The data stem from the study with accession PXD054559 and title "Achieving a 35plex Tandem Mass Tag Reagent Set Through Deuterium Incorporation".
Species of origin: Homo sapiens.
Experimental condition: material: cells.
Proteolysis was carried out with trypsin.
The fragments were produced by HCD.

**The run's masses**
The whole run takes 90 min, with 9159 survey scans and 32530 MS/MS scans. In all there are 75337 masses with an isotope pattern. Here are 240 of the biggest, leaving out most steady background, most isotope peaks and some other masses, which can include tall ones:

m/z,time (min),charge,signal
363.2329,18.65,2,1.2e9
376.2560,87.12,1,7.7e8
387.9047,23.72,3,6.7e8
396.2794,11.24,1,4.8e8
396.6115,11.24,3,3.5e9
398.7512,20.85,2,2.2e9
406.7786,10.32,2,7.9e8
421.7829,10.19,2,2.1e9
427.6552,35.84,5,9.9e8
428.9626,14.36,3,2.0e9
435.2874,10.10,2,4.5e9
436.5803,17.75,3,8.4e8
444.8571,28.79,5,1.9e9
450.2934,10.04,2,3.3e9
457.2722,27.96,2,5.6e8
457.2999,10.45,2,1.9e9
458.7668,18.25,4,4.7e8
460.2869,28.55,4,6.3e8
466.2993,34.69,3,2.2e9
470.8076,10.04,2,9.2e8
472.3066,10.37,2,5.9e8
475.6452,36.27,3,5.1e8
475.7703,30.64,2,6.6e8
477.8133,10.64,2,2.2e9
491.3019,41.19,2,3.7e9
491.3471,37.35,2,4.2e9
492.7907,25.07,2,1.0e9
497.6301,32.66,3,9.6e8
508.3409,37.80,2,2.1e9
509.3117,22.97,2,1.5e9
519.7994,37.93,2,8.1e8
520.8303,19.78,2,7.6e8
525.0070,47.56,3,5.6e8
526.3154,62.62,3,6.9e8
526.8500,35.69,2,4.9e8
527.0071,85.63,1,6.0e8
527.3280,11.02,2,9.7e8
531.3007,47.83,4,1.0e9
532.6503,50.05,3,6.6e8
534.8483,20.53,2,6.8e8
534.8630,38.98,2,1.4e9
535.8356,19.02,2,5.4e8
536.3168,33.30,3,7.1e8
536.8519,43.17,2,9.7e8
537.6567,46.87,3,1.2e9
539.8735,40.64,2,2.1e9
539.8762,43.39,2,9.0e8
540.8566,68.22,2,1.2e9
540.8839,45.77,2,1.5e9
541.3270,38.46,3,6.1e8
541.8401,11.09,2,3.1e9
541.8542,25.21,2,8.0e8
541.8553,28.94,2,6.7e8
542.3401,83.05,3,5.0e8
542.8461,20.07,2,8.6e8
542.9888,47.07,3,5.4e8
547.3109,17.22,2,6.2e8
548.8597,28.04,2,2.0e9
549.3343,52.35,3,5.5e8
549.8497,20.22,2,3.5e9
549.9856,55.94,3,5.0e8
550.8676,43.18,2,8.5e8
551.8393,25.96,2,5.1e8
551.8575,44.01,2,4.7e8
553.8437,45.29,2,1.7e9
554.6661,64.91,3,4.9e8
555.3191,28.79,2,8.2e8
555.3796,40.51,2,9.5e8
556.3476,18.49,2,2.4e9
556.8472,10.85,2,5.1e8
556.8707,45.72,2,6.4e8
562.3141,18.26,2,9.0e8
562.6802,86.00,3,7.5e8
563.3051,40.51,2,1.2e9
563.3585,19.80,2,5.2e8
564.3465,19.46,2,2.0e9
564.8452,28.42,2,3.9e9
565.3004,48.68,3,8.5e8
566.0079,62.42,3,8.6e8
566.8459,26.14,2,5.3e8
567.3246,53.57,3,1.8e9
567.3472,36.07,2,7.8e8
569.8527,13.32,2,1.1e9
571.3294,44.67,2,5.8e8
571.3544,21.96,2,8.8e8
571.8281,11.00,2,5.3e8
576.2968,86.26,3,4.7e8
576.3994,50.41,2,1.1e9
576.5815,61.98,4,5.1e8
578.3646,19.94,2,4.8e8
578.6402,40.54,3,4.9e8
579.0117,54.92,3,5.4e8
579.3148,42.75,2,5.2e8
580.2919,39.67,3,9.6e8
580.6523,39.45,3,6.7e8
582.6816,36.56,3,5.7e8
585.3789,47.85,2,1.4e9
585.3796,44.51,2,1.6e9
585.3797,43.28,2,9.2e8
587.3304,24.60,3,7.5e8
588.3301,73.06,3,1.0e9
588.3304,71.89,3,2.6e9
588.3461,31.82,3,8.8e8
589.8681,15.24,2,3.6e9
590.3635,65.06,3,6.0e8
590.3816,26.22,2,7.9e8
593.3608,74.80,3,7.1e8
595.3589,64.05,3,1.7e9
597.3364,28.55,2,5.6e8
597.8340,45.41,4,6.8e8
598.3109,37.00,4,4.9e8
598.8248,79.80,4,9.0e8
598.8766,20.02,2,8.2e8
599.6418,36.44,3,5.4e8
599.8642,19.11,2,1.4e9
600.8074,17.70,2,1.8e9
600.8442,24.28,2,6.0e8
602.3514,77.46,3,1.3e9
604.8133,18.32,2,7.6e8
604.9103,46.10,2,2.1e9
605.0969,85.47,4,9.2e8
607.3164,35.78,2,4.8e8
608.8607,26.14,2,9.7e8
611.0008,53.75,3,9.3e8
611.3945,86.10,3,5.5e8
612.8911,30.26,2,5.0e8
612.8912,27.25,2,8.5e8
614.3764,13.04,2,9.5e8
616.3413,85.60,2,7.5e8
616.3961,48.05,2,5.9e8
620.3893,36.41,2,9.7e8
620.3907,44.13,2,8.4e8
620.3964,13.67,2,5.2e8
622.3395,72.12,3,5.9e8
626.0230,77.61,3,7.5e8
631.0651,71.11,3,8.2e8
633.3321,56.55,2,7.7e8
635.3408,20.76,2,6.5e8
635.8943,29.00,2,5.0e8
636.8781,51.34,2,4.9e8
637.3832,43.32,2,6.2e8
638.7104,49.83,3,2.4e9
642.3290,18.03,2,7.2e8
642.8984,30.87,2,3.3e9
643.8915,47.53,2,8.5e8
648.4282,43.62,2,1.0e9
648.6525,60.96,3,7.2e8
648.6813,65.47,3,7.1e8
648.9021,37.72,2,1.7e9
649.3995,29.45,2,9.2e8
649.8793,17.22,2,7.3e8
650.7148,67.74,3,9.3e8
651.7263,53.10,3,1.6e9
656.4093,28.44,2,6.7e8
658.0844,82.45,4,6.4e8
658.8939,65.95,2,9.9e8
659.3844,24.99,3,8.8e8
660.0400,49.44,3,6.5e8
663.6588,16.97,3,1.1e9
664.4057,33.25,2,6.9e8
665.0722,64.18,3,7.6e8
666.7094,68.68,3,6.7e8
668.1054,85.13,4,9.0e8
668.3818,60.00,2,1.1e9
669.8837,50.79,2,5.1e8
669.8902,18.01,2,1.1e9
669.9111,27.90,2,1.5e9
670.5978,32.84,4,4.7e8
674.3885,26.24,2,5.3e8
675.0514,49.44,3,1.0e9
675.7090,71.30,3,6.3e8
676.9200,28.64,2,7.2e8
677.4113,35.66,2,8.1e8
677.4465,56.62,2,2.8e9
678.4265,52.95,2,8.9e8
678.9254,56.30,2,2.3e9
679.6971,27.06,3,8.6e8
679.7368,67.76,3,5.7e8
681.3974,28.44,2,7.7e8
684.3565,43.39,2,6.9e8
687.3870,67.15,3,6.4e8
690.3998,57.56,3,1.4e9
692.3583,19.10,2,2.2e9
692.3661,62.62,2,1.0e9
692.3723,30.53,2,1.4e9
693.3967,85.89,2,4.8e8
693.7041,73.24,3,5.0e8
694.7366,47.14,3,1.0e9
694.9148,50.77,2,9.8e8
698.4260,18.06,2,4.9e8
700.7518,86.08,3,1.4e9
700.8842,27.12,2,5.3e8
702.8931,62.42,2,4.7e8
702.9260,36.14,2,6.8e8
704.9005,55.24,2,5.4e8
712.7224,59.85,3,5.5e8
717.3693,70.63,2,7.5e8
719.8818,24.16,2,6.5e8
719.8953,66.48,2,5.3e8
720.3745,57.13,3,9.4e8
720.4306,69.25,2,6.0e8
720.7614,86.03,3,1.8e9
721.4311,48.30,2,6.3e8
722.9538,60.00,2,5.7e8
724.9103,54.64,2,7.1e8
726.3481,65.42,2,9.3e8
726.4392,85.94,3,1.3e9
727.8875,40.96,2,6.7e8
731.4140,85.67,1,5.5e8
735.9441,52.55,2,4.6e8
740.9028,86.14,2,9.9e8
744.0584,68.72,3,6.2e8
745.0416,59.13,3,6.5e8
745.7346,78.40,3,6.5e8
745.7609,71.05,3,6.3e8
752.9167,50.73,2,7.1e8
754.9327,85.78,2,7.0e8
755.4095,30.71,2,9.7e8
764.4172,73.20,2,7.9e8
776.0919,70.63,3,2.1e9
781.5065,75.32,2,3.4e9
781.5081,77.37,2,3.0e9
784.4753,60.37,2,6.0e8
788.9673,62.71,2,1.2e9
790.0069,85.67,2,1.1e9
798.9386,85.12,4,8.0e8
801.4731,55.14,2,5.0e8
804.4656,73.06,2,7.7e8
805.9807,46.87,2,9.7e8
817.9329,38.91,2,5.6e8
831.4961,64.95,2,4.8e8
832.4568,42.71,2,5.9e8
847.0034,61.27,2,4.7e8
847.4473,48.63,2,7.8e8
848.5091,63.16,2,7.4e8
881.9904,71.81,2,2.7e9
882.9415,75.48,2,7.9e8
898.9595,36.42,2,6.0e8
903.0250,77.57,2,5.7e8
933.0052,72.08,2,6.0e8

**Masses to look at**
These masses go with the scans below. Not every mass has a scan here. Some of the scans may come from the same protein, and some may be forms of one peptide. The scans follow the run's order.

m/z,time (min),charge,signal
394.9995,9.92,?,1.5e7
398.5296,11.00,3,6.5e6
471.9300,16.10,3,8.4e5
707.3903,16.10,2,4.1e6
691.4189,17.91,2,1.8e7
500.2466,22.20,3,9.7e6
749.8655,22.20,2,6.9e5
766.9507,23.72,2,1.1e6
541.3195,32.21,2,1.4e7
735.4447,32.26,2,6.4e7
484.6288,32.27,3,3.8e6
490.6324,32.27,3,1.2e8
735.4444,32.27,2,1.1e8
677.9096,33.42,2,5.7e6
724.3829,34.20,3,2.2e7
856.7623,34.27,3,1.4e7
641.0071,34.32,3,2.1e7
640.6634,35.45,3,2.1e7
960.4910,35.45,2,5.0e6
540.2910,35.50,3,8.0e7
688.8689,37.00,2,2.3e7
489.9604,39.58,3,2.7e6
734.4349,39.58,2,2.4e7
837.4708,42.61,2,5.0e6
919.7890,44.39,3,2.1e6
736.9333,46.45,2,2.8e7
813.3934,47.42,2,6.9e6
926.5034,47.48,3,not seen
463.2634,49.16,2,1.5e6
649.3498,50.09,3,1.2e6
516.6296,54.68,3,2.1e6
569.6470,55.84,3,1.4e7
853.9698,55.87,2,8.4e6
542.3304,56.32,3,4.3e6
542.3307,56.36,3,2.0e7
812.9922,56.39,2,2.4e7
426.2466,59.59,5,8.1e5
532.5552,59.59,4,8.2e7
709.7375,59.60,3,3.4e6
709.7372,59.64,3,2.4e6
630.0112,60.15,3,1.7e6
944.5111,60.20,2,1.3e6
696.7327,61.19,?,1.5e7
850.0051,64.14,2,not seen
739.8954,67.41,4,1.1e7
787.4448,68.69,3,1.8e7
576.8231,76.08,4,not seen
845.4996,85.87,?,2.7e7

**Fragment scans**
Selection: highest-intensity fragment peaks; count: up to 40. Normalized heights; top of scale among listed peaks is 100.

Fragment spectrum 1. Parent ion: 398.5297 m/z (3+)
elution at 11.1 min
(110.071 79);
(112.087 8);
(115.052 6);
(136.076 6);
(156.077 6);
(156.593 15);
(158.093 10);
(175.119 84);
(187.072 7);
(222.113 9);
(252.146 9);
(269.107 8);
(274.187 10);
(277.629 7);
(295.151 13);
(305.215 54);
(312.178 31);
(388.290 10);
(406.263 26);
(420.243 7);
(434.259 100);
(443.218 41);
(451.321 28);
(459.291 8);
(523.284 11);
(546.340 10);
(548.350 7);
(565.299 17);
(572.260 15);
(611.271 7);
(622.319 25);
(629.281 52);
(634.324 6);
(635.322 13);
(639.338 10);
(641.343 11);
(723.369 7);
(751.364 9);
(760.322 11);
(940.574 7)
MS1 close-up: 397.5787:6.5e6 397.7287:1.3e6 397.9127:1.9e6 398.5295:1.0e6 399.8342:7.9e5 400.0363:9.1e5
Peaks accounted for:
- 175.12: y1
- 312.18: y2
- 156.59: y2^2+
- 443.22: y3
- 222.11: y3^2+
- 572.26: y4
- 629.28: y5
- 760.32: y6
- 434.26: b1
- 565.30: b2
- 622.32: b3
- 751.36: b4
- 158.09: y1-NH3
- 295.15: y2-NH3
- 277.63: y4-H2O^2+
- 611.27: y5-H2O
- 406.26: a1
- 723.37: a4
- 187.07: GE internal
- 269.11: MH internal
- 110.07: imm. H
- 112.09: imm. R-NH3
- 305.22: tag ion
Peptide: (+304.21)-EMGEMHR - 0.99
Protein: Epithelial cell adhesion molecule (EPCAM, P16422)

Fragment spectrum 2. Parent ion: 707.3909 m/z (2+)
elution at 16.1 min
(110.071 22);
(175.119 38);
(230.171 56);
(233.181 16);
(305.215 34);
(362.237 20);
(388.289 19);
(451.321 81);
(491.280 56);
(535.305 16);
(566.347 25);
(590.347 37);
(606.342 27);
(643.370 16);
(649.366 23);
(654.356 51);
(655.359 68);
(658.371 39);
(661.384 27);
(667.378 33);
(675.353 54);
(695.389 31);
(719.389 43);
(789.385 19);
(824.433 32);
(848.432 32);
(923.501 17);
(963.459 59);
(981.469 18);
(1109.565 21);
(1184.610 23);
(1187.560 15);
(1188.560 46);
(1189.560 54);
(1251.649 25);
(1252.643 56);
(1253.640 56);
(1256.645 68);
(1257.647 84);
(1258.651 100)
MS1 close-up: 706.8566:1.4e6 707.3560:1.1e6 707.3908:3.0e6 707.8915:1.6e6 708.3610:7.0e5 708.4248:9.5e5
Peaks accounted for:
- 451.32: y1
- 566.35: y2
- 695.39: y3
- 824.43: y4
- 923.50: y5
- 362.24: b1
- 491.28: b2
- 590.35: b3
- 719.39: b4
- 848.43: b5
- 963.46: b6
- 305.22: tag ion
Peptide: (+304.21)-GEVEEDK(+304.21) - 0.99
Protein: Golgin subfamily B member 1 (GOLGB1, Q14789)

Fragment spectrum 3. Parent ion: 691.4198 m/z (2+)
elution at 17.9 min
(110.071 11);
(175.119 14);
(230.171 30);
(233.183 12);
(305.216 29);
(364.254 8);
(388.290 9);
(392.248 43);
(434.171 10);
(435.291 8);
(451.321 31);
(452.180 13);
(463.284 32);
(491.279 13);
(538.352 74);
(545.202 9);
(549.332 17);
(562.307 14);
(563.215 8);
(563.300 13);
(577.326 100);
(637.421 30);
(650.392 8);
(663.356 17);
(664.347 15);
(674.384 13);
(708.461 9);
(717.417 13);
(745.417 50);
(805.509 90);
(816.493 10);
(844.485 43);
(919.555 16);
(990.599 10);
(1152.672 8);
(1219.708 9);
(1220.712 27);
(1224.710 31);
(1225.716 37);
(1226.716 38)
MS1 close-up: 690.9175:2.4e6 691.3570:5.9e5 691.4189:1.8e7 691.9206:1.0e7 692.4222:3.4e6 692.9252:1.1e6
Peaks accounted for:
- 451.32: y1
- 538.35: y2
- 637.42: y3
- 708.46: y4
- 805.51: y5
- 919.56: y6
- 990.60: y7
- 392.25: b1
- 463.28: b2
- 577.33: b3
- 674.38: b4
- 745.42: b5
- 844.49: b6
- 364.25: a1
- 435.29: a2
- 549.33: a3
- 816.49: a6
- 305.22: tag ion
Peptide: (+304.21)-SANPAVSK(+304.21) - 0.99
Protein: Golgin subfamily B member 1 (GOLGB1, Q14789)

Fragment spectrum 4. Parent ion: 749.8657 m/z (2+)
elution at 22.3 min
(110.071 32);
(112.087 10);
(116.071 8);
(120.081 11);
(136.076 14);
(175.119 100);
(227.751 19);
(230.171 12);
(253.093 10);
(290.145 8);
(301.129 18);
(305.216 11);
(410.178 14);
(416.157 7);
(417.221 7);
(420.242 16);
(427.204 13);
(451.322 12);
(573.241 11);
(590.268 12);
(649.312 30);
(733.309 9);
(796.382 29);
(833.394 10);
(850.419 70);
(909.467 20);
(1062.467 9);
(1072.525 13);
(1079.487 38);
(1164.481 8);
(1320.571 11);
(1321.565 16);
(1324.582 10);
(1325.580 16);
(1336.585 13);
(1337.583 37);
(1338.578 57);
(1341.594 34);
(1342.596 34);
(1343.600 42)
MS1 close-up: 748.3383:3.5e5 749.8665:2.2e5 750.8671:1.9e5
Peaks accounted for:
- 175.12: y1
- 290.15: y2
- 427.20: y3
- 590.27: y4
- 850.42: y6
- 1079.49: y8
- 420.24: b1
- 649.31: b3
- 796.38: b4
- 909.47: b5
- 1072.53: b6
- 410.18: y3-NH3
- 573.24: y4-NH3
- 833.39: y6-NH3
- 1062.47: y8-NH3
- 253.09: HD internal
- 301.13: YH internal
- 416.16: YHD internal
- 110.07: imm. H
- 112.09: imm. R-NH3
- 120.08: imm. F
- 136.08: imm. Y
- 305.22: tag ion
Peptide: (+304.21)-DNDFIYHDR - 0.99
Protein: Programmed cell death 6-interacting protein (PDCD6IP, Q8WUM4)

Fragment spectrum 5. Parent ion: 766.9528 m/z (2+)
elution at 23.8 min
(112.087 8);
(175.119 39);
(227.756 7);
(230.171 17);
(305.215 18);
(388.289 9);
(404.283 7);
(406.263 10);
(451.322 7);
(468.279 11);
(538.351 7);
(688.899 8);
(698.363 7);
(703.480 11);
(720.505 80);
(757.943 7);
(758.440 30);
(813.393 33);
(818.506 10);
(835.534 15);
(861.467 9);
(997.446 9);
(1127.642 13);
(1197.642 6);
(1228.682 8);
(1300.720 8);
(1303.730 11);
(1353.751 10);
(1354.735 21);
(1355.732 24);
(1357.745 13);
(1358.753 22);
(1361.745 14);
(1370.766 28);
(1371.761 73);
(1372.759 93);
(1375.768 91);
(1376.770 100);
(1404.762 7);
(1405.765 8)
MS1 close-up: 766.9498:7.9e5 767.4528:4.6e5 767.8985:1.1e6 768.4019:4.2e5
Peaks accounted for:
- 175.12: y1
- 720.51: y3
- 835.53: y4
- 1127.64: y6
- 406.26: b1
- 698.36: b3
- 813.39: b4
- 703.48: y3-NH3
- 818.51: y4-NH3
- 757.94: prec-H2O^2+
- 758.44: prec-NH3^2+
- 112.09: imm. R-NH3
- 305.22: tag ion
Peptide: (+304.21)-TYEDLK(+304.21)R - 0.95
Protein: Splicing factor 3A subunit 3 (SF3A3, Q12874)

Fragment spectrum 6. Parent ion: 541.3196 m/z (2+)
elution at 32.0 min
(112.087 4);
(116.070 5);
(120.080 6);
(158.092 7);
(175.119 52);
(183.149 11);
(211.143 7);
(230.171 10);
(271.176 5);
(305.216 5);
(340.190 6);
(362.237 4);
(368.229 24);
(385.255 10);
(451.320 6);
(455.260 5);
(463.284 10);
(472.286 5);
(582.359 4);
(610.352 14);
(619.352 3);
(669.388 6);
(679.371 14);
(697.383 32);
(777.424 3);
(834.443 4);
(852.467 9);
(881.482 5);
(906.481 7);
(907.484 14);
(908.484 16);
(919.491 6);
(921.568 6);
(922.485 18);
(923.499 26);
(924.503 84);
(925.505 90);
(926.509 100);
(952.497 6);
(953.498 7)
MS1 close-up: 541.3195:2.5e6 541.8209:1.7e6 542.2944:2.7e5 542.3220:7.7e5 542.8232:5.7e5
Peaks accounted for:
- 175.12: y1
- 385.26: y3
- 472.29: y4
- 619.35: y5
- 362.24: b1
- 463.28: b2
- 610.35: b3
- 697.38: b4
- 158.09: y1-NH3
- 271.18: y2-NH3
- 368.23: y3-NH3
- 455.26: y4-NH3
- 679.37: b4-H2O
- 582.36: a3
- 669.39: a4
- 112.09: imm. R-NH3
- 120.08: imm. F
- 305.22: tag ion
Peptide: (+304.21)-GTFSPLR - 0.99
Protein: Slit homolog 2 protein (SLIT2, O94813)

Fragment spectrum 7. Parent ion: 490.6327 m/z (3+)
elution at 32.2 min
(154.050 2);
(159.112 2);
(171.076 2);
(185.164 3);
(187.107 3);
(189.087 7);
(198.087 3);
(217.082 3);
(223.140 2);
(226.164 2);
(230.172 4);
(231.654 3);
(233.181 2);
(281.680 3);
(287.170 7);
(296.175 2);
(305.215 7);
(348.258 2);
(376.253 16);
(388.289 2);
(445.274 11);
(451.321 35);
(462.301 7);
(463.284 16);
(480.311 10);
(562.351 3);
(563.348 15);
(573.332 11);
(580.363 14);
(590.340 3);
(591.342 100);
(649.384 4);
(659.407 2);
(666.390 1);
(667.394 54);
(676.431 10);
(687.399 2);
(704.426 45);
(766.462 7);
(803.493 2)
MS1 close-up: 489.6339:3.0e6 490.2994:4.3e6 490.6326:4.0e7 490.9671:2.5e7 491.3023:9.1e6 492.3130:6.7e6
Peaks accounted for:
- 451.32: y1
- 226.16: y1^2+
- 580.36: y2
- 667.39: y3
- 766.46: y4
- 376.25: b1
- 463.28: b2
- 591.34: b3
- 704.43: b4
- 803.49: b5
- 562.35: y2-H2O
- 281.68: y2-H2O^2+
- 649.38: y3-H2O
- 445.27: b2-H2O
- 573.33: b3-H2O
- 687.40: b4-NH3
- 348.26: a1
- 563.35: a3
- 676.43: a4
- 159.11: VS-CO internal
- 187.11: VS internal
- 189.09: SE-CO internal
- 217.08: SE internal
- 305.22: tag ion
Peptide: (+304.21)-ASQLVSEK(+304.21) - 0.99
Protein: Endophilin-A2 (SH3GL1, Q99961)

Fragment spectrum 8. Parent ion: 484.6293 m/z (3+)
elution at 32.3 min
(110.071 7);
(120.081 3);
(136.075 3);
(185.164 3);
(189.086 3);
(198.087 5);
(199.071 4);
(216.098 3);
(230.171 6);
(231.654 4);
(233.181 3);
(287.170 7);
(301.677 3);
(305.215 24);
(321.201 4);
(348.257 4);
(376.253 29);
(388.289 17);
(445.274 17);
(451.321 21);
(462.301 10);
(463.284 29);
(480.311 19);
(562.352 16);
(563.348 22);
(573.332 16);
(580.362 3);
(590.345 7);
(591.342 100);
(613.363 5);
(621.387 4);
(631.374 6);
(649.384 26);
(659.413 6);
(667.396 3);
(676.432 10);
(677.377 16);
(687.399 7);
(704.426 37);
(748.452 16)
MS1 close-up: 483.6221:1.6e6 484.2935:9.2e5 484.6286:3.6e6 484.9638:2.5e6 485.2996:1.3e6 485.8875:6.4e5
Compared with scan 7, the neutral mass is about 18.01 Da lighter. Shared peaks include scan 7's b1, b2, b3, b4, y1 and y2. Moved by the same mass: that scan's y3 to 649.38, y4 to 748.45.
Peaks accounted for:
- 451.32: y1
- 580.36: y2
- 649.38: y3
- 748.45: y4
- 376.25: b1
- 463.28: b2
- 591.34: b3
- 704.43: b4
- 562.35: y2-H2O
- 631.37: y3-H2O
- 445.27: b2-H2O
- 573.33: b3-H2O
- 687.40: b4-NH3
- 348.26: a1
- 563.35: a3
- 676.43: a4
- 198.09: SQ-H2O internal
- 199.07: S(-18.01)E internal
- 216.10: SQ internal
- 305.22: tag ion
Peptide: (+304.21)-ASQLVS(-18.01)EK(+304.21) - 0.75 or (+304.21)-ASQLVSE(-18.01)K(+304.21) - 0.15
Protein: Endophilin-A2 (SH3GL1, Q99961)

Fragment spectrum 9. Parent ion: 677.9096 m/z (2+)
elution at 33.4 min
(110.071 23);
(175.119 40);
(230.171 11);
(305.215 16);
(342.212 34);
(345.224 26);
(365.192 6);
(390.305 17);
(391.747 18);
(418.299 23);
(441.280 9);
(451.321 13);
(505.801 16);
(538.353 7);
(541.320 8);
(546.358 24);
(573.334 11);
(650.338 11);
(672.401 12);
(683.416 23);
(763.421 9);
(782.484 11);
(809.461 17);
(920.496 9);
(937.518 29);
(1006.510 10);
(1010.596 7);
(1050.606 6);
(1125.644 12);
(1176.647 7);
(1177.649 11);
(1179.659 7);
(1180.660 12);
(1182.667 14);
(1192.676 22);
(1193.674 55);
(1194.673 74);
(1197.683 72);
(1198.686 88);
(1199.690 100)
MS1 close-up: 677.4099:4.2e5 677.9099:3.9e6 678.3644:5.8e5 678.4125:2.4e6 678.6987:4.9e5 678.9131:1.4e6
Peaks accounted for:
- 175.12: y1
- 345.22: y3
- 573.33: y5
- 672.40: y6
- 809.46: y7
- 937.52: y8
- 418.30: b1
- 546.36: b2
- 683.42: b3
- 782.48: b4
- 391.75: b4^2+
- 441.28: b5^2+
- 1010.60: b6
- 505.80: b6^2+
- 541.32: b7^2+
- 920.50: y8-NH3
- 390.31: a1
- 365.19: QHV internal
- 110.07: imm. H
- 305.22: tag ion
Peptide: (+304.21)-IQHVVEAVR - 0.99
Protein: Golgin subfamily B member 1 (GOLGB1, Q14789)

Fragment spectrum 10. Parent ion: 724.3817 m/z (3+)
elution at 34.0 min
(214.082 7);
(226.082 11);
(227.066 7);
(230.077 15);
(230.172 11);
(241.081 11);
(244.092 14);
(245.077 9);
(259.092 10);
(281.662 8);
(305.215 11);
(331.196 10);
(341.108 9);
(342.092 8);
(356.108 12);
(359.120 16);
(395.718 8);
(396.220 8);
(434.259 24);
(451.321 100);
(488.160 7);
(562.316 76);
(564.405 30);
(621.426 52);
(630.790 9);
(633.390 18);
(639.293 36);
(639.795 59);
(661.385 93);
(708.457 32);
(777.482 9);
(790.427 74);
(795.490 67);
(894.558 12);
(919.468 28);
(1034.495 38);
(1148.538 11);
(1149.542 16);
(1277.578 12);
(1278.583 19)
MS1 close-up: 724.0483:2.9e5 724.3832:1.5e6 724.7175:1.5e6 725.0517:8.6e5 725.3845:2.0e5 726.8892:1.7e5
Peaks accounted for:
- 451.32: y1
- 564.41: y2
- 621.43: y3
- 708.46: y4
- 795.49: y5
- 894.56: y6
- 434.26: b1
- 562.32: b2
- 661.39: b3
- 790.43: b4
- 919.47: b5
- 1034.50: b6
- 1148.54: b7
- 1277.58: b8
- 777.48: y5-H2O
- 633.39: a3
- 226.08: NE-H2O internal
- 227.07: ED-H2O internal
- 230.08: DN internal
- 241.08: EE-H2O internal
- 244.09: NE internal
- 245.08: ED internal
- 259.09: EE internal
- 341.11: EDN-H2O internal
- 359.12: EDN internal
- 488.16: EEDN internal
- 305.22: tag ion
Peptide: (+304.21)-EQVEEDNEVSSGLK(+304.21) - 0.99
Protein: Golgin subfamily B member 1 (GOLGB1, Q14789)

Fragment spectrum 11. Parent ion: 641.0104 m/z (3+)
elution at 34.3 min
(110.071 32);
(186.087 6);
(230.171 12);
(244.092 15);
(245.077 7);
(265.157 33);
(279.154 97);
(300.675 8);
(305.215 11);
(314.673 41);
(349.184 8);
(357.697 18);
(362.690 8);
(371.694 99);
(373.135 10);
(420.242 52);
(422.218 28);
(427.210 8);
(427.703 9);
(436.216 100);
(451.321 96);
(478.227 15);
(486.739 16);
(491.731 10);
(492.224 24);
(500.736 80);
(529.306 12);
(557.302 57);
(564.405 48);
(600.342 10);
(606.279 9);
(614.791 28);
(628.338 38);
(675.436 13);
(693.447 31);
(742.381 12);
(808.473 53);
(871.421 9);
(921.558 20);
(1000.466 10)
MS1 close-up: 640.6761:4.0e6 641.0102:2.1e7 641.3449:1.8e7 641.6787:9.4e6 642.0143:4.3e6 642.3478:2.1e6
Peaks accounted for:
- 451.32: y1
- 564.41: y2
- 693.45: y3
- 808.47: y4
- 921.56: y5
- 420.24: b1
- 557.30: b2
- 279.15: b2^2+
- 628.34: b3
- 314.67: b3^2+
- 742.38: b4
- 371.69: b4^2+
- 871.42: b5
- 436.22: b5^2+
- 1000.47: b6
- 500.74: b6^2+
- 614.79: b8^2+
- 675.44: y3-H2O
- 362.69: b4-H2O^2+
- 427.21: b5-H2O^2+
- 427.70: b5-NH3^2+
- 491.73: b6-H2O^2+
- 492.22: b6-NH3^2+
- 606.28: b8-NH3^2+
- 529.31: a2
- 600.34: a3
- 186.09: AN internal
- 244.09: NE internal
- 245.08: DE internal
- 373.14: NEE internal
- 110.07: imm. H
- 305.22: tag ion
Peptide: (+304.21)-DHANEELDELK(+304.21) - 0.99
Protein: Golgin subfamily B member 1 (GOLGB1, Q14789)

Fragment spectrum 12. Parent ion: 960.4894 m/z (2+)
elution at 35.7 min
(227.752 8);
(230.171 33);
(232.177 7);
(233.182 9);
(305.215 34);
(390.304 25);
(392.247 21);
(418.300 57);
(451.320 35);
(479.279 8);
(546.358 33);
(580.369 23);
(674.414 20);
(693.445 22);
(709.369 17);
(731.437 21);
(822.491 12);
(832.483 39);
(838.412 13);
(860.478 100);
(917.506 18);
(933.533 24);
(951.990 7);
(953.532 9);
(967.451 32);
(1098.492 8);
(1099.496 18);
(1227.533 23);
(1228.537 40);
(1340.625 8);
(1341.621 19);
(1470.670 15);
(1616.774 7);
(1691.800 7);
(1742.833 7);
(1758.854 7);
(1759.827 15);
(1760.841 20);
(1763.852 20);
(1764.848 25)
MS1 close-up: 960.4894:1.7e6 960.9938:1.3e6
Peaks accounted for:
- 451.32: y1
- 580.37: y2
- 693.45: y3
- 822.49: y4
- 953.53: y5
- 392.25: b1
- 479.28: b2
- 709.37: b4
- 838.41: b5
- 967.45: b6
- 1098.49: b7
- 1227.53: b8
- 1340.63: b9
- 951.99: prec-NH3^2+
- 305.22: tag ion
Peptide: (+304.21)-SSTEEEMEIEK(+304.21) - 0.99
Protein: Golgin subfamily B member 1 (GOLGB1, Q14789)

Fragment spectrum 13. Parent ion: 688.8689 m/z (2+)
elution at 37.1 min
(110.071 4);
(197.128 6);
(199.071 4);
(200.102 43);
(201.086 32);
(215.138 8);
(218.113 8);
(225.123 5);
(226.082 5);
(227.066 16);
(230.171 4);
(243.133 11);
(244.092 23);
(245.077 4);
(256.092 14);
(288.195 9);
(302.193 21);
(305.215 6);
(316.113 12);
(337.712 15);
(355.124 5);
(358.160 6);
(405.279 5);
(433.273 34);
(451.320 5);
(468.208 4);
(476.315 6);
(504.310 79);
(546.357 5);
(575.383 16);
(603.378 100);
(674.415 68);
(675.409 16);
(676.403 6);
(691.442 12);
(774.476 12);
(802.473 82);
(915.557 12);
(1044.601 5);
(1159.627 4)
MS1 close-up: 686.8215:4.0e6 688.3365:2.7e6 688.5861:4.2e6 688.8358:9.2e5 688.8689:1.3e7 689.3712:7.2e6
Peaks accounted for:
- 218.11: y2
- 433.27: b1
- 504.31: b2
- 603.38: b3
- 674.42: b4
- 802.47: b5
- 915.56: b6
- 1044.60: b7
- 1159.63: b8
- 200.10: y2-H2O
- 201.09: y2-NH3
- 316.11: y3-NH3
- 405.28: a1
- 476.32: a2
- 575.38: a3
- 774.48: a5
- 215.14: LE-CO internal
- 225.12: LE-H2O internal
- 227.07: ED-H2O internal
- 243.13: LE internal
- 244.09: DQ internal
- 245.08: ED internal
- 358.16: LED internal
- 305.22: tag ion
Peptide: (+304.21)-QAVAQLEDQA - 0.99
Protein: Selenocysteine lyase (SCLY, Q96I15)

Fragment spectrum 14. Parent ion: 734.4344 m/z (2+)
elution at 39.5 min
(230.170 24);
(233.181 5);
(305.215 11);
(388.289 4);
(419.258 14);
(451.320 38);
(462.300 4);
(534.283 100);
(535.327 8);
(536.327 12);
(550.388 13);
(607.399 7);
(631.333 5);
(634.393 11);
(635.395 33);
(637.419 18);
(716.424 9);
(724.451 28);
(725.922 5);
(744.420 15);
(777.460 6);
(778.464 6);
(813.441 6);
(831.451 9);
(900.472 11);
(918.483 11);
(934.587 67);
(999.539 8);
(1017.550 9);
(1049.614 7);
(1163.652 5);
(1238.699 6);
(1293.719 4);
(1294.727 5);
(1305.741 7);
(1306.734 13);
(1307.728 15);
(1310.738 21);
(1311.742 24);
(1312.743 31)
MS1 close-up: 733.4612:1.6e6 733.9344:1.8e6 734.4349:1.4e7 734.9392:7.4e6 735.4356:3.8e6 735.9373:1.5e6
Peaks accounted for:
- 451.32: y1
- 550.39: y2
- 637.42: y3
- 724.45: y4
- 934.59: y6
- 1049.61: y7
- 419.26: b1
- 534.28: b2
- 631.33: b3
- 744.42: b4
- 831.45: b5
- 918.48: b6
- 1017.55: b7
- 813.44: b5-H2O
- 900.47: b6-H2O
- 999.54: b7-H2O
- 716.42: a4
- 725.92: prec-NH3^2+
- 305.22: tag ion
Peptide: (+304.21)-NDPLSSVK(+304.21) - 0.99
Protein: GRIP and coiled-coil domain-containing protein 2 (GCC2, Q8IWJ2)

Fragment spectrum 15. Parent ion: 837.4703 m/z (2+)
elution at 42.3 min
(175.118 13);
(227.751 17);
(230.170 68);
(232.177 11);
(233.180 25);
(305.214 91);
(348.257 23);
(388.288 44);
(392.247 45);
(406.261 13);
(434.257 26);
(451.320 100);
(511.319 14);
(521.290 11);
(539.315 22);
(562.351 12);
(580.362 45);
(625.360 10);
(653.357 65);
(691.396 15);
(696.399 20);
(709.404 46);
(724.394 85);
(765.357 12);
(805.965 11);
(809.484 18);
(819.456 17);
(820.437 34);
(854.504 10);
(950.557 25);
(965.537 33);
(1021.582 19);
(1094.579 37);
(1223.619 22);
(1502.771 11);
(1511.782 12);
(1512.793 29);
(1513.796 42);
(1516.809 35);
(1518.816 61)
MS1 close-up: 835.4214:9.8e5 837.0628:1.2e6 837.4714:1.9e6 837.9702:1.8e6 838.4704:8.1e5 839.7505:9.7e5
Peaks accounted for:
- 451.32: y1
- 580.36: y2
- 709.40: y3
- 1021.58: y6
- 392.25: b1
- 539.32: b2
- 653.36: b3
- 724.39: b4
- 965.54: b6
- 1094.58: b7
- 1223.62: b8
- 562.35: y2-H2O
- 691.40: y3-H2O
- 819.46: y4-H2O
- 511.32: a2
- 625.36: a3
- 696.40: a4
- 305.21: tag ion
Peptide: (+304.21)-SFNALQEEK(+304.21) - 0.99
Protein: Golgin subfamily B member 1 (GOLGB1, Q14789)

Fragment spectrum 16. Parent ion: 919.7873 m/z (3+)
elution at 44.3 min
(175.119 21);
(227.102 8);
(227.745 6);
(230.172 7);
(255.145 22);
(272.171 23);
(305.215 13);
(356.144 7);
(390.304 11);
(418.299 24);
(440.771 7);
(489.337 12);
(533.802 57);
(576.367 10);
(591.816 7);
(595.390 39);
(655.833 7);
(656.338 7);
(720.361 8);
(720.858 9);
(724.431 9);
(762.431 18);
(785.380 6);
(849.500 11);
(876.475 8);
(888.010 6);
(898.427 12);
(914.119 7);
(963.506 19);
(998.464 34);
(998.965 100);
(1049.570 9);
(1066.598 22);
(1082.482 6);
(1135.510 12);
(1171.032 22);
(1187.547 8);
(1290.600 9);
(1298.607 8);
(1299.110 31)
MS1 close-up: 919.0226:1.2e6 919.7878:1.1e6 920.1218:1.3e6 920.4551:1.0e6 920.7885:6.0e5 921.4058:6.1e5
Peaks accounted for:
- 175.12: y1
- 272.17: y2
- 595.39: y5
- 724.43: y6
- 440.77: y7^2+
- 1066.60: y9
- 533.80: y9^2+
- 655.83: y11^2+
- 720.36: y12^2+
- 998.46: y18^2+
- 418.30: b1
- 489.34: b2
- 576.37: b3
- 762.43: b5
- 876.48: b7
- 963.51: b8
- 255.15: y2-NH3
- 1049.57: y9-NH3
- 1082.48: y20-H2O^2+
- 390.30: a1
- 914.12: prec-NH3^3+
- 227.10: PE internal
- 356.14: PEE internal
- 305.22: tag ion
- 656.34: y11^2+ M+1
- 720.86: y12^2+ M+1
Peptide: (+304.21)-LASADGGSPEEEEDGEREPLLPR - 0.99
Protein: Phosphatidylinositol 4-kinase type 2-beta (PI4K2B, Q8TCG2)

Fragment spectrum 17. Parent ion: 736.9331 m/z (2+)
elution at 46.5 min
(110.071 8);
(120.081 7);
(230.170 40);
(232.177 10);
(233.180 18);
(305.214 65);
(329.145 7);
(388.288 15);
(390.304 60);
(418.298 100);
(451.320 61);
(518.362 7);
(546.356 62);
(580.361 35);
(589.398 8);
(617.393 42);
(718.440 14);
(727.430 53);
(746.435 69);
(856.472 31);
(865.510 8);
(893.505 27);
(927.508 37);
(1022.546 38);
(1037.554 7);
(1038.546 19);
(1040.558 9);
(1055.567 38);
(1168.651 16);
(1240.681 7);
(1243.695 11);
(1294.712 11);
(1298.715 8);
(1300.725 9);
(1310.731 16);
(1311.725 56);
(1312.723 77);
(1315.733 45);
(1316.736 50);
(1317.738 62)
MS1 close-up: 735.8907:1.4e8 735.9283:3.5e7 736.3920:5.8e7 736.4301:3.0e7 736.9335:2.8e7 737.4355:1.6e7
Peaks accounted for:
- 451.32: y1
- 580.36: y2
- 727.43: y3
- 856.47: y4
- 927.51: y5
- 1055.57: y6
- 418.30: b1
- 546.36: b2
- 617.39: b3
- 746.44: b4
- 893.51: b5
- 1022.55: b6
- 1037.55: y6-H2O
- 1038.55: y6-NH3
- 390.30: a1
- 518.36: a2
- 589.40: a3
- 718.44: a4
- 865.51: a5
- 329.15: QAE internal
- 120.08: imm. F
- 305.21: tag ion
Peptide: (+304.21)-IQAEFEK(+304.21) - 0.99
Protein: Splicing factor 3A subunit 3 (SF3A3, Q12874)

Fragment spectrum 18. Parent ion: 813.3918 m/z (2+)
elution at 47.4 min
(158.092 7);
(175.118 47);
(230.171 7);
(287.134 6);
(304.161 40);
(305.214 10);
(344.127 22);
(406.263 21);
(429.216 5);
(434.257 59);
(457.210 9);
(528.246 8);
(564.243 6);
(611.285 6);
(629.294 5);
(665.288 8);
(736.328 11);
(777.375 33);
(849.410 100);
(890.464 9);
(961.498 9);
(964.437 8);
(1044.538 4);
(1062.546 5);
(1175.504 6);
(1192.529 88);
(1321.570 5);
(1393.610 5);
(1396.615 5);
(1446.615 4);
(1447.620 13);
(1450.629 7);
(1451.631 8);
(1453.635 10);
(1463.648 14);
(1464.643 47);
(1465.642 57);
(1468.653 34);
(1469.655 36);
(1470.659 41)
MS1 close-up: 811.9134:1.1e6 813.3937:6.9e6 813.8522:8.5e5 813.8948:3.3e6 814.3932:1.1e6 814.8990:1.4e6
Peaks accounted for:
- 175.12: y1
- 304.16: y2
- 564.24: y4
- 665.29: y5
- 736.33: y6
- 849.41: y7
- 964.44: y8
- 1192.53: y10
- 434.26: b1
- 777.38: b4
- 890.46: b5
- 961.50: b6
- 1062.55: b7
- 158.09: y1-NH3
- 287.13: y2-NH3
- 1175.50: y10-NH3
- 1044.54: b7-H2O
- 406.26: a1
- 344.13: PMD internal
- 457.21: PMDL internal
- 528.25: PMDLA internal
- 629.29: PMDLAT internal
- 305.21: tag ion
Peptide: (+304.21)-EPMDLATMEER - 0.99
Protein: Nucleosome-remodeling factor subunit BPTF (BPTF, Q12830)

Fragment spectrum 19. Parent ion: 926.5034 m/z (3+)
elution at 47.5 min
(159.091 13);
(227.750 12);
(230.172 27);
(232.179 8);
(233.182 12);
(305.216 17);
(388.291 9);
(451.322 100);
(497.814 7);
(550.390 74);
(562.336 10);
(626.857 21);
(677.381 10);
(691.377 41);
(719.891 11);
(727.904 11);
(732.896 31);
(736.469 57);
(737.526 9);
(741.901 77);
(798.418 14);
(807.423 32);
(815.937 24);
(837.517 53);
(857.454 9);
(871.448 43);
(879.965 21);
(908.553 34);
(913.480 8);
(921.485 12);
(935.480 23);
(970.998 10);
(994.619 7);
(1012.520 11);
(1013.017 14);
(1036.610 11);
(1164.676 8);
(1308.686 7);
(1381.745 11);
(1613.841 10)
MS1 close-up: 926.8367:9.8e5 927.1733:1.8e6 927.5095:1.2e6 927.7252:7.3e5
Peaks accounted for:
- 451.32: y1
- 550.39: y2
- 736.47: y3
- 837.52: y4
- 908.55: y5
- 1036.61: y6
- 1164.68: y7
- 994.62: b3
- 497.81: b3^2+
- 562.34: b4^2+
- 626.86: b5^2+
- 1381.75: b6
- 691.38: b6^2+
- 741.90: b7^2+
- 1613.84: b8
- 807.42: b8^2+
- 871.45: b9^2+
- 935.48: b10^2+
- 971.00: b11^2+
- 732.90: b7-H2O^2+
- 798.42: b8-H2O^2+
- 1012.52: b12-H2O^2+
- 1013.02: b12-NH3^2+
- 159.09: imm. W
- 305.22: tag ion
Peptide: (+304.21)-K(+304.21)QEEEETMQQATWVK(+304.21) - 0.99
Protein: Nucleosome-remodeling factor subunit BPTF (BPTF, Q12830)

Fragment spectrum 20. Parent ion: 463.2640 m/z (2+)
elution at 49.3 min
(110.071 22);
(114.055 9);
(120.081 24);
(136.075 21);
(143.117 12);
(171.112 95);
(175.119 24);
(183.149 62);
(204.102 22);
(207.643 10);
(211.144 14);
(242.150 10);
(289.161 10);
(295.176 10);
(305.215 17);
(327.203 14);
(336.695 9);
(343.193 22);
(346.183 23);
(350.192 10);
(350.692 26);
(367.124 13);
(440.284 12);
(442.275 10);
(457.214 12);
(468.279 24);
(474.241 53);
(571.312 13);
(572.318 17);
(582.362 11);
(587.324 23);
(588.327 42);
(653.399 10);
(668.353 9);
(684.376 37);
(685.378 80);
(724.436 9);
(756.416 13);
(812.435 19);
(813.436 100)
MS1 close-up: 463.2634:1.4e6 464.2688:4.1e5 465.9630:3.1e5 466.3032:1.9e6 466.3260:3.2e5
Peaks accounted for: no assignments
Peptide: unassigned

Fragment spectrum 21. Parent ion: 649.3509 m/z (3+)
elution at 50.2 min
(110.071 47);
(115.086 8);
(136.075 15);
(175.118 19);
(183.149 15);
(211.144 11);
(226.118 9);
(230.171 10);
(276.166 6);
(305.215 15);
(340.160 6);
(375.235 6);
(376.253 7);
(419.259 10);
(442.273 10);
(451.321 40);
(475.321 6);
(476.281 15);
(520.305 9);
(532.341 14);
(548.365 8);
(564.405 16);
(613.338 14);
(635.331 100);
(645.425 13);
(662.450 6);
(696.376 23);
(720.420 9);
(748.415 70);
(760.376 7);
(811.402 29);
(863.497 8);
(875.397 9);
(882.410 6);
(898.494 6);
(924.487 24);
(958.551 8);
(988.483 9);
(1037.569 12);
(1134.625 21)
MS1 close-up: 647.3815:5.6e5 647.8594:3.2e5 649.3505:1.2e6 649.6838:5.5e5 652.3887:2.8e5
Peaks accounted for:
- 175.12: y1
- 276.17: y2
- 375.24: y3
- 476.28: y4
- 613.34: y5
- 760.38: y6
- 875.40: y7
- 988.48: y8
- 419.26: b1
- 520.31: b2
- 635.33: b3
- 748.42: b4
- 958.55: b6
- 696.38: y6-CH4SO
- 811.40: y7-CH4SO
- 924.49: y8-CH4SO
- 1037.57: y9-CH4SO
- 1134.63: y10-CH4SO
- 720.42: a4
- 183.15: LP-CO internal
- 211.14: LP internal
- 110.07: imm. H
- 305.22: tag ion
Peptide: (+304.21)-NTDLPLLDM(+15.99)HTVTR - 0.99
Protein: GRIP and coiled-coil domain-containing protein 2 (GCC2, Q8IWJ2)

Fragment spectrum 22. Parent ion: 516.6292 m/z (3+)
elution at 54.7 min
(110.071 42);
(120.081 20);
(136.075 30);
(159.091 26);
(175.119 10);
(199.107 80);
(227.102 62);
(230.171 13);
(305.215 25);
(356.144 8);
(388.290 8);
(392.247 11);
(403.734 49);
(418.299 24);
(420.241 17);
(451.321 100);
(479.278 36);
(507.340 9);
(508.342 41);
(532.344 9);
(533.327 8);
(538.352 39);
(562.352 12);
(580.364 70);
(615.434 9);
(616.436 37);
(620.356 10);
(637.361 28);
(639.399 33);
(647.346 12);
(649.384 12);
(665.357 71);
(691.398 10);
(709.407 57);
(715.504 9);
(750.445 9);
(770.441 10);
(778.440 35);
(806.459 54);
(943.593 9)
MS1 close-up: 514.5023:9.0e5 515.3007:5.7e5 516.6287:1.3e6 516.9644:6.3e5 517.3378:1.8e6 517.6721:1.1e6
Peaks accounted for: no assignments
Peptide: unassigned

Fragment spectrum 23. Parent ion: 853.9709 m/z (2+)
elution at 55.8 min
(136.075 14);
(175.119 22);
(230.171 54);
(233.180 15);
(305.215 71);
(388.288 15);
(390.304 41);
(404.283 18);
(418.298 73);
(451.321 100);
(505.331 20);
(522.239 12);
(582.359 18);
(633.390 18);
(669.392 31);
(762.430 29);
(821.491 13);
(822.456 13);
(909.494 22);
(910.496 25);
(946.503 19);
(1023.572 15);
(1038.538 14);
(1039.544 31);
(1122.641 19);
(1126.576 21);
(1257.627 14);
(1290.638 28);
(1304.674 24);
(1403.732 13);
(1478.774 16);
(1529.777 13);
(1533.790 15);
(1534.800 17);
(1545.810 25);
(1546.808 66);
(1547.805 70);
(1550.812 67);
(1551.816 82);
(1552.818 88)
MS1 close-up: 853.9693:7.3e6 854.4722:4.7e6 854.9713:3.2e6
Peaks accounted for:
- 451.32: y1
- 582.36: y2
- 669.39: y3
- 418.30: b1
- 505.33: b2
- 633.39: b3
- 762.43: b4
- 909.49: b5
- 1038.54: b6
- 390.30: a1
- 305.22: tag ion
- 910.50: b5 M+1
Peptide: (+304.21)-ISQEFESMK(+304.21) - 0.99
Protein: GRIP and coiled-coil domain-containing protein 2 (GCC2, Q8IWJ2)

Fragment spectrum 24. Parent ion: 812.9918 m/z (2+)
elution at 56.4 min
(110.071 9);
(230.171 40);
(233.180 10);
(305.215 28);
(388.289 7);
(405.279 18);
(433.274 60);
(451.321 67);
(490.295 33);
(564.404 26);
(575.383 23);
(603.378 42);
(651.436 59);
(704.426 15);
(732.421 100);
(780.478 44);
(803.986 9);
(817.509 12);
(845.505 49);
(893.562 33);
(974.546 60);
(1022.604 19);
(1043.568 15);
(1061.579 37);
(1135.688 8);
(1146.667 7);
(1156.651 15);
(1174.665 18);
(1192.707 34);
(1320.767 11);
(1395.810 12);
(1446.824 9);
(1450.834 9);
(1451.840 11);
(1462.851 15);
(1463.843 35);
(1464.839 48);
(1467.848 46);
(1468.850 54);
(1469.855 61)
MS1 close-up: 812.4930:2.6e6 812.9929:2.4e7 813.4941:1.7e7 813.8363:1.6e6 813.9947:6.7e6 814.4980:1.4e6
Peaks accounted for:
- 451.32: y1
- 564.40: y2
- 651.44: y3
- 780.48: y4
- 893.56: y5
- 1022.60: y6
- 1135.69: y7
- 1192.71: y8
- 433.27: b1
- 490.30: b2
- 603.38: b3
- 732.42: b4
- 845.51: b5
- 974.55: b6
- 1061.58: b7
- 1174.67: b8
- 1043.57: b7-H2O
- 1156.65: b8-H2O
- 405.28: a1
- 575.38: a3
- 704.43: a4
- 817.51: a5
- 1146.67: a8
- 803.99: prec-H2O^2+
- 305.22: tag ion
Peptide: (+304.21)-QGLEIESLK(+304.21) - 0.99
Protein: Golgin subfamily B member 1 (GOLGB1, Q14789)

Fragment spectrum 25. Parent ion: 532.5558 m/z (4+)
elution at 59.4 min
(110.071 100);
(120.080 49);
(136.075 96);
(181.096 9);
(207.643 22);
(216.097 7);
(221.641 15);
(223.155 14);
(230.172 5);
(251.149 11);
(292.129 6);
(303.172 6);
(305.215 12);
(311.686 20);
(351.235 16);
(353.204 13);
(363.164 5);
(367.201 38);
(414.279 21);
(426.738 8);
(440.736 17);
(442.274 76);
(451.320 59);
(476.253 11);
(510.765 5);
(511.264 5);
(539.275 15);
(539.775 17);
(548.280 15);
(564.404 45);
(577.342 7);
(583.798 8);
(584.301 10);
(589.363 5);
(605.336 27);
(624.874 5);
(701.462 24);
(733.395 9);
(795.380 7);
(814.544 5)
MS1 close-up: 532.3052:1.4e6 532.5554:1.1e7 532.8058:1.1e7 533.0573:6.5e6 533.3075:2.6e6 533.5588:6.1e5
Peaks accounted for:
- 451.32: y1
- 564.40: y2
- 701.46: y3
- 351.24: y3^2+
- 814.54: y4
- 442.27: b1
- 221.64: b1^2+
- 605.34: b2
- 303.17: b2^2+
- 733.40: b3
- 367.20: b3^2+
- 440.74: b4^2+
- 476.25: b5^2+
- 548.28: b7^2+
- 583.80: b8^2+
- 510.77: b6-H2O^2+
- 539.28: b7-H2O^2+
- 414.28: a1
- 577.34: a2
- 216.10: ASG internal
- 223.16: LH-CO internal
- 251.15: LH internal
- 292.13: YQ internal
- 363.16: FASG internal
- 110.07: imm. H
- 120.08: imm. F
- 136.08: imm. Y
- 305.22: tag ion
- 511.26: b6-H2O^2+ M+1
- 539.78: b7-H2O^2+ M+1
- 584.30: b8^2+ M+1
Peptide: (+304.21)-HYQFASGAFLHIK(+304.21) - 0.99
Protein: Programmed cell death 6-interacting protein (PDCD6IP, Q8WUM4)

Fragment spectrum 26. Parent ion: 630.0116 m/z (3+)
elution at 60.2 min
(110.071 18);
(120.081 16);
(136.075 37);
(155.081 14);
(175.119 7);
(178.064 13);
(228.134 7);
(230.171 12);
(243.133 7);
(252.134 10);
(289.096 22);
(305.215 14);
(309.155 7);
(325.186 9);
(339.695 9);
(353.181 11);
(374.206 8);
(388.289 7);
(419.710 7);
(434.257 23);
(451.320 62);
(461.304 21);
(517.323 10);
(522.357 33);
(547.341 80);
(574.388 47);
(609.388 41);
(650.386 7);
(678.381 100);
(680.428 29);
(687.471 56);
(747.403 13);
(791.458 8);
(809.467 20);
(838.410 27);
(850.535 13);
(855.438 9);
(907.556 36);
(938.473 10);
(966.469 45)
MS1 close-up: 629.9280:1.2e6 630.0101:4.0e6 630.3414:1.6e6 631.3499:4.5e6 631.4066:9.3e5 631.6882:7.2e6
Peaks accounted for:
- 451.32: y1
- 522.36: y2
- 609.39: y3
- 680.43: y4
- 809.47: y5
- 434.26: b1
- 547.34: b2
- 678.38: b3
- 838.41: b4
- 966.47: b5
- 791.46: y5-H2O
- 650.39: a3
- 938.47: a5
- 243.13: IE internal
- 289.10: C(+57.02)Q internal
- 305.22: tag ion
Peptide: (+304.21)-ELMC(+57.02)QIEASAK(+304.21) - 0.99
Protein: GRIP and coiled-coil domain-containing protein 2 (GCC2, Q8IWJ2)

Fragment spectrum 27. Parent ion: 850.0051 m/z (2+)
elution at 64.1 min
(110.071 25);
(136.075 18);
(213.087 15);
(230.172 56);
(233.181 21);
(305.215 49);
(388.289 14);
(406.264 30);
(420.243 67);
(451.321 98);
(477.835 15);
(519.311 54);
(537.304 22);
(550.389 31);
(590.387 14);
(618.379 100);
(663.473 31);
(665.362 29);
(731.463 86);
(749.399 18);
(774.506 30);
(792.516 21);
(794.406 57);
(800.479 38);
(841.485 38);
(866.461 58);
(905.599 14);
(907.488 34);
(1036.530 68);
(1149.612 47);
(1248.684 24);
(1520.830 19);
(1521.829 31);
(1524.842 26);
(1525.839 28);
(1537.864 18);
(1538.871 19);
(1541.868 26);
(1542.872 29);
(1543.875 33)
Peaks accounted for:
- 451.32: y1
- 550.39: y2
- 663.47: y3
- 792.52: y4
- 905.60: y5
- 406.26: b1
- 537.30: b2
- 665.36: b3
- 794.41: b4
- 907.49: b5
- 1036.53: b6
- 1149.61: b7
- 1248.68: b8
- 774.51: y4-H2O
- 841.49: prec-NH3^2+
- 305.22: tag ion
Peptide: (+304.21)-TMQELELVK(+304.21) - 0.99
Protein: GRIP and coiled-coil domain-containing protein 2 (GCC2, Q8IWJ2)

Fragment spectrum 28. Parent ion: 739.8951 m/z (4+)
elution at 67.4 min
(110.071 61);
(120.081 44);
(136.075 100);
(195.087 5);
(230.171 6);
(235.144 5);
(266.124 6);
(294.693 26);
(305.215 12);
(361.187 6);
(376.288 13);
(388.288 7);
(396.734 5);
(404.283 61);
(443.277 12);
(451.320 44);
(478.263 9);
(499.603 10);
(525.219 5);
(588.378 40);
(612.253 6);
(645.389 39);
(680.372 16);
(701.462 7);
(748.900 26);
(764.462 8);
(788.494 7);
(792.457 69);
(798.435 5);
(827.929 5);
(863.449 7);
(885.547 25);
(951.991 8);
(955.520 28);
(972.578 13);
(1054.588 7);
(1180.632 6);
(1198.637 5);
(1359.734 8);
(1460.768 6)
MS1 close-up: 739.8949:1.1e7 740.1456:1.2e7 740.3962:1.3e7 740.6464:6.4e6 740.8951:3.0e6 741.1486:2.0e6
Peaks accounted for:
- 451.32: y1
- 294.69: y2^2+
- 701.46: y3
- 788.49: y4
- 885.55: y5
- 443.28: y5^2+
- 972.58: y6
- 1359.73: y10
- 680.37: y10^2+
- 748.90: y11^2+
- 499.60: y11^3+
- 798.44: y12^2+
- 951.99: y15^2+
- 404.28: b1
- 645.39: b4
- 792.46: b5
- 955.52: b6
- 1054.59: b7
- 1198.64: b9
- 1460.77: b11
- 827.93: b13^2+
- 863.45: b14^2+
- 1180.63: b9-H2O
- 376.29: a1
- 764.46: a5
- 195.09: HG internal
- 266.12: HGA internal
- 110.07: imm. H
- 120.08: imm. F
- 136.08: imm. Y
- 305.22: tag ion
Peptide: (+304.21)-VPSGFYVGSYVHGAMQSPSLHK(+304.21) - 0.99
Protein: Elongation factor Ts, mitochondrial (TSFM, P43897)

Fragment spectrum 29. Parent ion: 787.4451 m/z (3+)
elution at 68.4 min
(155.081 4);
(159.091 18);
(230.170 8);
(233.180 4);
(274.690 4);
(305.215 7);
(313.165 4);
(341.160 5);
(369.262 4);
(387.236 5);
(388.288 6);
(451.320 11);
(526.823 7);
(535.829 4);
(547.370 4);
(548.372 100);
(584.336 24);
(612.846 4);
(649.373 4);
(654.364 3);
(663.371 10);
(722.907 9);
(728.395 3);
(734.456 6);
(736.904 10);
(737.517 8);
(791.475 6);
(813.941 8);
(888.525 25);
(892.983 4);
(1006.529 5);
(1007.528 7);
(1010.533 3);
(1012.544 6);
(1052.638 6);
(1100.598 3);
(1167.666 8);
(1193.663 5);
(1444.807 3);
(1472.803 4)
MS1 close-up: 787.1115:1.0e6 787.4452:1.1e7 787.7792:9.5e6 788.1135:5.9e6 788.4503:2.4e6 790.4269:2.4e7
Peaks accounted for:
- 451.32: y1
- 548.37: y2
- 274.69: y2^2+
- 734.46: y3
- 791.48: y4
- 888.53: y5
- 1193.66: y8
- 737.52: b1
- 369.26: b1^2+
- 1052.64: b3
- 526.82: b3^2+
- 1167.67: b4
- 584.34: b4^2+
- 612.85: b5^2+
- 663.37: b6^2+
- 1472.80: b7
- 736.90: b7^2+
- 813.94: b9^2+
- 654.36: b6-H2O^2+
- 728.40: b7-NH3^2+
- 1444.81: a7
- 155.08: PG internal
- 341.16: PGW internal
- 159.09: imm. W
- 305.22: tag ion
Peptide: (+304.21)-K(+304.21)WEN(+0.98)GTFPGWPK(+304.21) - 0.99
Protein: Splicing factor 3A subunit 3 (SF3A3, Q12874)

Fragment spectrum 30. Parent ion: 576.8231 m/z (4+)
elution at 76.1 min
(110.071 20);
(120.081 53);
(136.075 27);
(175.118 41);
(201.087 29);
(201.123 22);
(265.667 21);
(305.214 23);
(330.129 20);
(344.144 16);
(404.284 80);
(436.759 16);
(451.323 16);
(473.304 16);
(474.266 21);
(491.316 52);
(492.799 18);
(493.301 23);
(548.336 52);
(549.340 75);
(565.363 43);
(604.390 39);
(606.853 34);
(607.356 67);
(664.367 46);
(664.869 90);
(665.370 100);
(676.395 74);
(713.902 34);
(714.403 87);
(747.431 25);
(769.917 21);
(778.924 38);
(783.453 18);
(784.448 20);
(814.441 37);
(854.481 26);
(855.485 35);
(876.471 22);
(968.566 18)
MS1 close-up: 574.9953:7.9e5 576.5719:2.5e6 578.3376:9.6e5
Peaks accounted for:
- 175.12: y1
- 474.27: y4
- 492.80: y9^2+
- 549.34: y10^2+
- 606.85: y11^2+
- 664.37: y12^2+
- 713.90: y13^2+
- 404.28: b1
- 491.32: b2
- 548.34: b3
- 676.40: b4
- 747.43: b5
- 876.47: b6
- 783.45: y7-NH3
- 854.48: y8-NH3
- 769.92: y14-NH3^2+
- 473.30: b2-H2O
- 201.09: AE internal
- 330.13: VDD internal
- 344.14: EVD internal
- 305.21: tag ion
- 493.30: y9^2+ M+1
- 607.36: y11^2+ M+1
- 664.87: y12^2+ M+1
- 665.37: y12^2+ M+2
- 714.40: y13^2+ M+1
- 855.49: y8-NH3 M+1
Peptide: (+304.21)-VSGQAEVDDILAAVRPTTR selected as M+2 - 0.99
Protein: Selenocysteine lyase (SCLY, Q96I15)

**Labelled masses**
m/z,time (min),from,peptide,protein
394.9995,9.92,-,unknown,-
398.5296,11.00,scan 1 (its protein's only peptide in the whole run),(+304.21)-EMGEMHR,EPCAM (rests on one peptide)
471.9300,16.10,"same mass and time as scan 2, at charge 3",(+304.21)-GEVEEDK(+304.21),GOLGB1
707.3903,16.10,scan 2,(+304.21)-GEVEEDK(+304.21),GOLGB1
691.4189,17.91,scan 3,(+304.21)-SANPAVSK(+304.21),GOLGB1
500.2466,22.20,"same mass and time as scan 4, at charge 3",(+304.21)-DNDFIYHDR,PDCD6IP
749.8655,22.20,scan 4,(+304.21)-DNDFIYHDR,PDCD6IP
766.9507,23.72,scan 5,(+304.21)-TYEDLK(+304.21)R,SF3A3
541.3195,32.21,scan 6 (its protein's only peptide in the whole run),(+304.21)-GTFSPLR,SLIT2 (rests on one peptide)
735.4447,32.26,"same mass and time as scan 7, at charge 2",(+304.21)-ASQLVSEK(+304.21),SH3GL1
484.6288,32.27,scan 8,(+304.21)-ASQLVS(-18.01)EK(+304.21) (site uncertain),SH3GL1
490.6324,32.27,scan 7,(+304.21)-ASQLVSEK(+304.21),SH3GL1
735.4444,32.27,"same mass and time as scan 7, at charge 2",(+304.21)-ASQLVSEK(+304.21),SH3GL1
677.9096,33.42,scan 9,(+304.21)-IQHVVEAVR,GOLGB1
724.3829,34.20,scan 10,(+304.21)-EQVEEDNEVSSGLK(+304.21),GOLGB1
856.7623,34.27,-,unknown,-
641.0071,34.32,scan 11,(+304.21)-DHANEELDELK(+304.21),GOLGB1
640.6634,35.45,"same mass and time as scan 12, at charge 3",(+304.21)-SSTEEEMEIEK(+304.21),GOLGB1
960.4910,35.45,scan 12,(+304.21)-SSTEEEMEIEK(+304.21),GOLGB1
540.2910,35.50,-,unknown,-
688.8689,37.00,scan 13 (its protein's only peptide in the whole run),(+304.21)-QAVAQLEDQA,SCLY (rests on one peptide)
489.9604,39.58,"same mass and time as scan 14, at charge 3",(+304.21)-NDPLSSVK(+304.21),GCC2
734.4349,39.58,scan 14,(+304.21)-NDPLSSVK(+304.21),GCC2
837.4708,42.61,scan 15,(+304.21)-SFNALQEEK(+304.21),GOLGB1
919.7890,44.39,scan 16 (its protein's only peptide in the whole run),(+304.21)-LASADGGSPEEEEDGEREPLLPR,PI4K2B (rests on one peptide)
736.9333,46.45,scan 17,(+304.21)-IQAEFEK(+304.21),SF3A3
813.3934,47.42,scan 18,(+304.21)-EPMDLATMEER,BPTF
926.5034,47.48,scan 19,(+304.21)-K(+304.21)QEEEETMQQATWVK(+304.21),BPTF
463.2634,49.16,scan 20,unknown,-
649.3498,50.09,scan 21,(+304.21)-NTDLPLLDM(+15.99)HTVTR,GCC2
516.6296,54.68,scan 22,unknown,-
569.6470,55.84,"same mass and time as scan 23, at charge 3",(+304.21)-ISQEFESMK(+304.21),GCC2
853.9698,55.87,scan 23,(+304.21)-ISQEFESMK(+304.21),GCC2
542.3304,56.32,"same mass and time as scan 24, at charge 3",(+304.21)-QGLEIESLK(+304.21),GOLGB1
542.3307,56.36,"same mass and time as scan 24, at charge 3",(+304.21)-QGLEIESLK(+304.21),GOLGB1
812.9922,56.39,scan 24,(+304.21)-QGLEIESLK(+304.21),GOLGB1
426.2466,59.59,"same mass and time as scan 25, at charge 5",(+304.21)-HYQFASGAFLHIK(+304.21),PDCD6IP
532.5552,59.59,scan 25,(+304.21)-HYQFASGAFLHIK(+304.21),PDCD6IP
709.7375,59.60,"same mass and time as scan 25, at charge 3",(+304.21)-HYQFASGAFLHIK(+304.21),PDCD6IP
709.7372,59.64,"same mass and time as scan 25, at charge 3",(+304.21)-HYQFASGAFLHIK(+304.21),PDCD6IP
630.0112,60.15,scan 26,(+304.21)-ELMC(+57.02)QIEASAK(+304.21),GCC2
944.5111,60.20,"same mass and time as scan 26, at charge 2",(+304.21)-ELMC(+57.02)QIEASAK(+304.21),GCC2
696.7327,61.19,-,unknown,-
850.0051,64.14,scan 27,(+304.21)-TMQELELVK(+304.21),GCC2
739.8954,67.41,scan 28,(+304.21)-VPSGFYVGSYVHGAMQSPSLHK(+304.21),TSFM
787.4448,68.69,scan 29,(+304.21)-K(+304.21)WEN(+0.98)GTFPGWPK(+304.21),SF3A3
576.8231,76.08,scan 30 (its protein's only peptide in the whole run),(+304.21)-VSGQAEVDDILAAVRPTTR selected as M+2,SCLY (rests on one peptide)
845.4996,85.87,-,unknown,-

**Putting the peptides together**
- Scans 2, 3, 9, 10, 11, 12, 15 and 24: 8 peptides of Golgin subfamily B member 1 (GOLGB1, Q14789). These scans cover residues 138-148, 947-960, 1035-1041, 1349-1357, 1632-1640, 1820-1827, 2589-2597 and 2748-2758 of its 3259 residues.
- Scans 4 and 25: 2 peptides of Programmed cell death 6-interacting protein (PDCD6IP, Q8WUM4). These scans cover residues 152-164 and 314-322 of its 868 residues.
- Scans 5, 17 and 29: 3 peptides of Splicing factor 3A subunit 3 (SF3A3, Q12874). These scans cover residues 213-231 and 491-497 of its 501 residues.
- Scans 13 and 30: 2 peptides of Selenocysteine lyase (SCLY, Q96I15). These scans cover residues 171-189 and 436-445 of its 445 residues.
- Scans 14, 21, 23, 26 and 27: 5 peptides of GRIP and coiled-coil domain-containing protein 2 (GCC2, Q8IWJ2). These scans cover residues 254-264, 501-509, 940-947, 1141-1149 and 1499-1512 of its 1684 residues.
- Scans 18 and 19: 2 peptides of Nucleosome-remodeling factor subunit BPTF (BPTF, Q12830). These scans cover residues 995-1009 and 2970-2980 of its 3046 residues.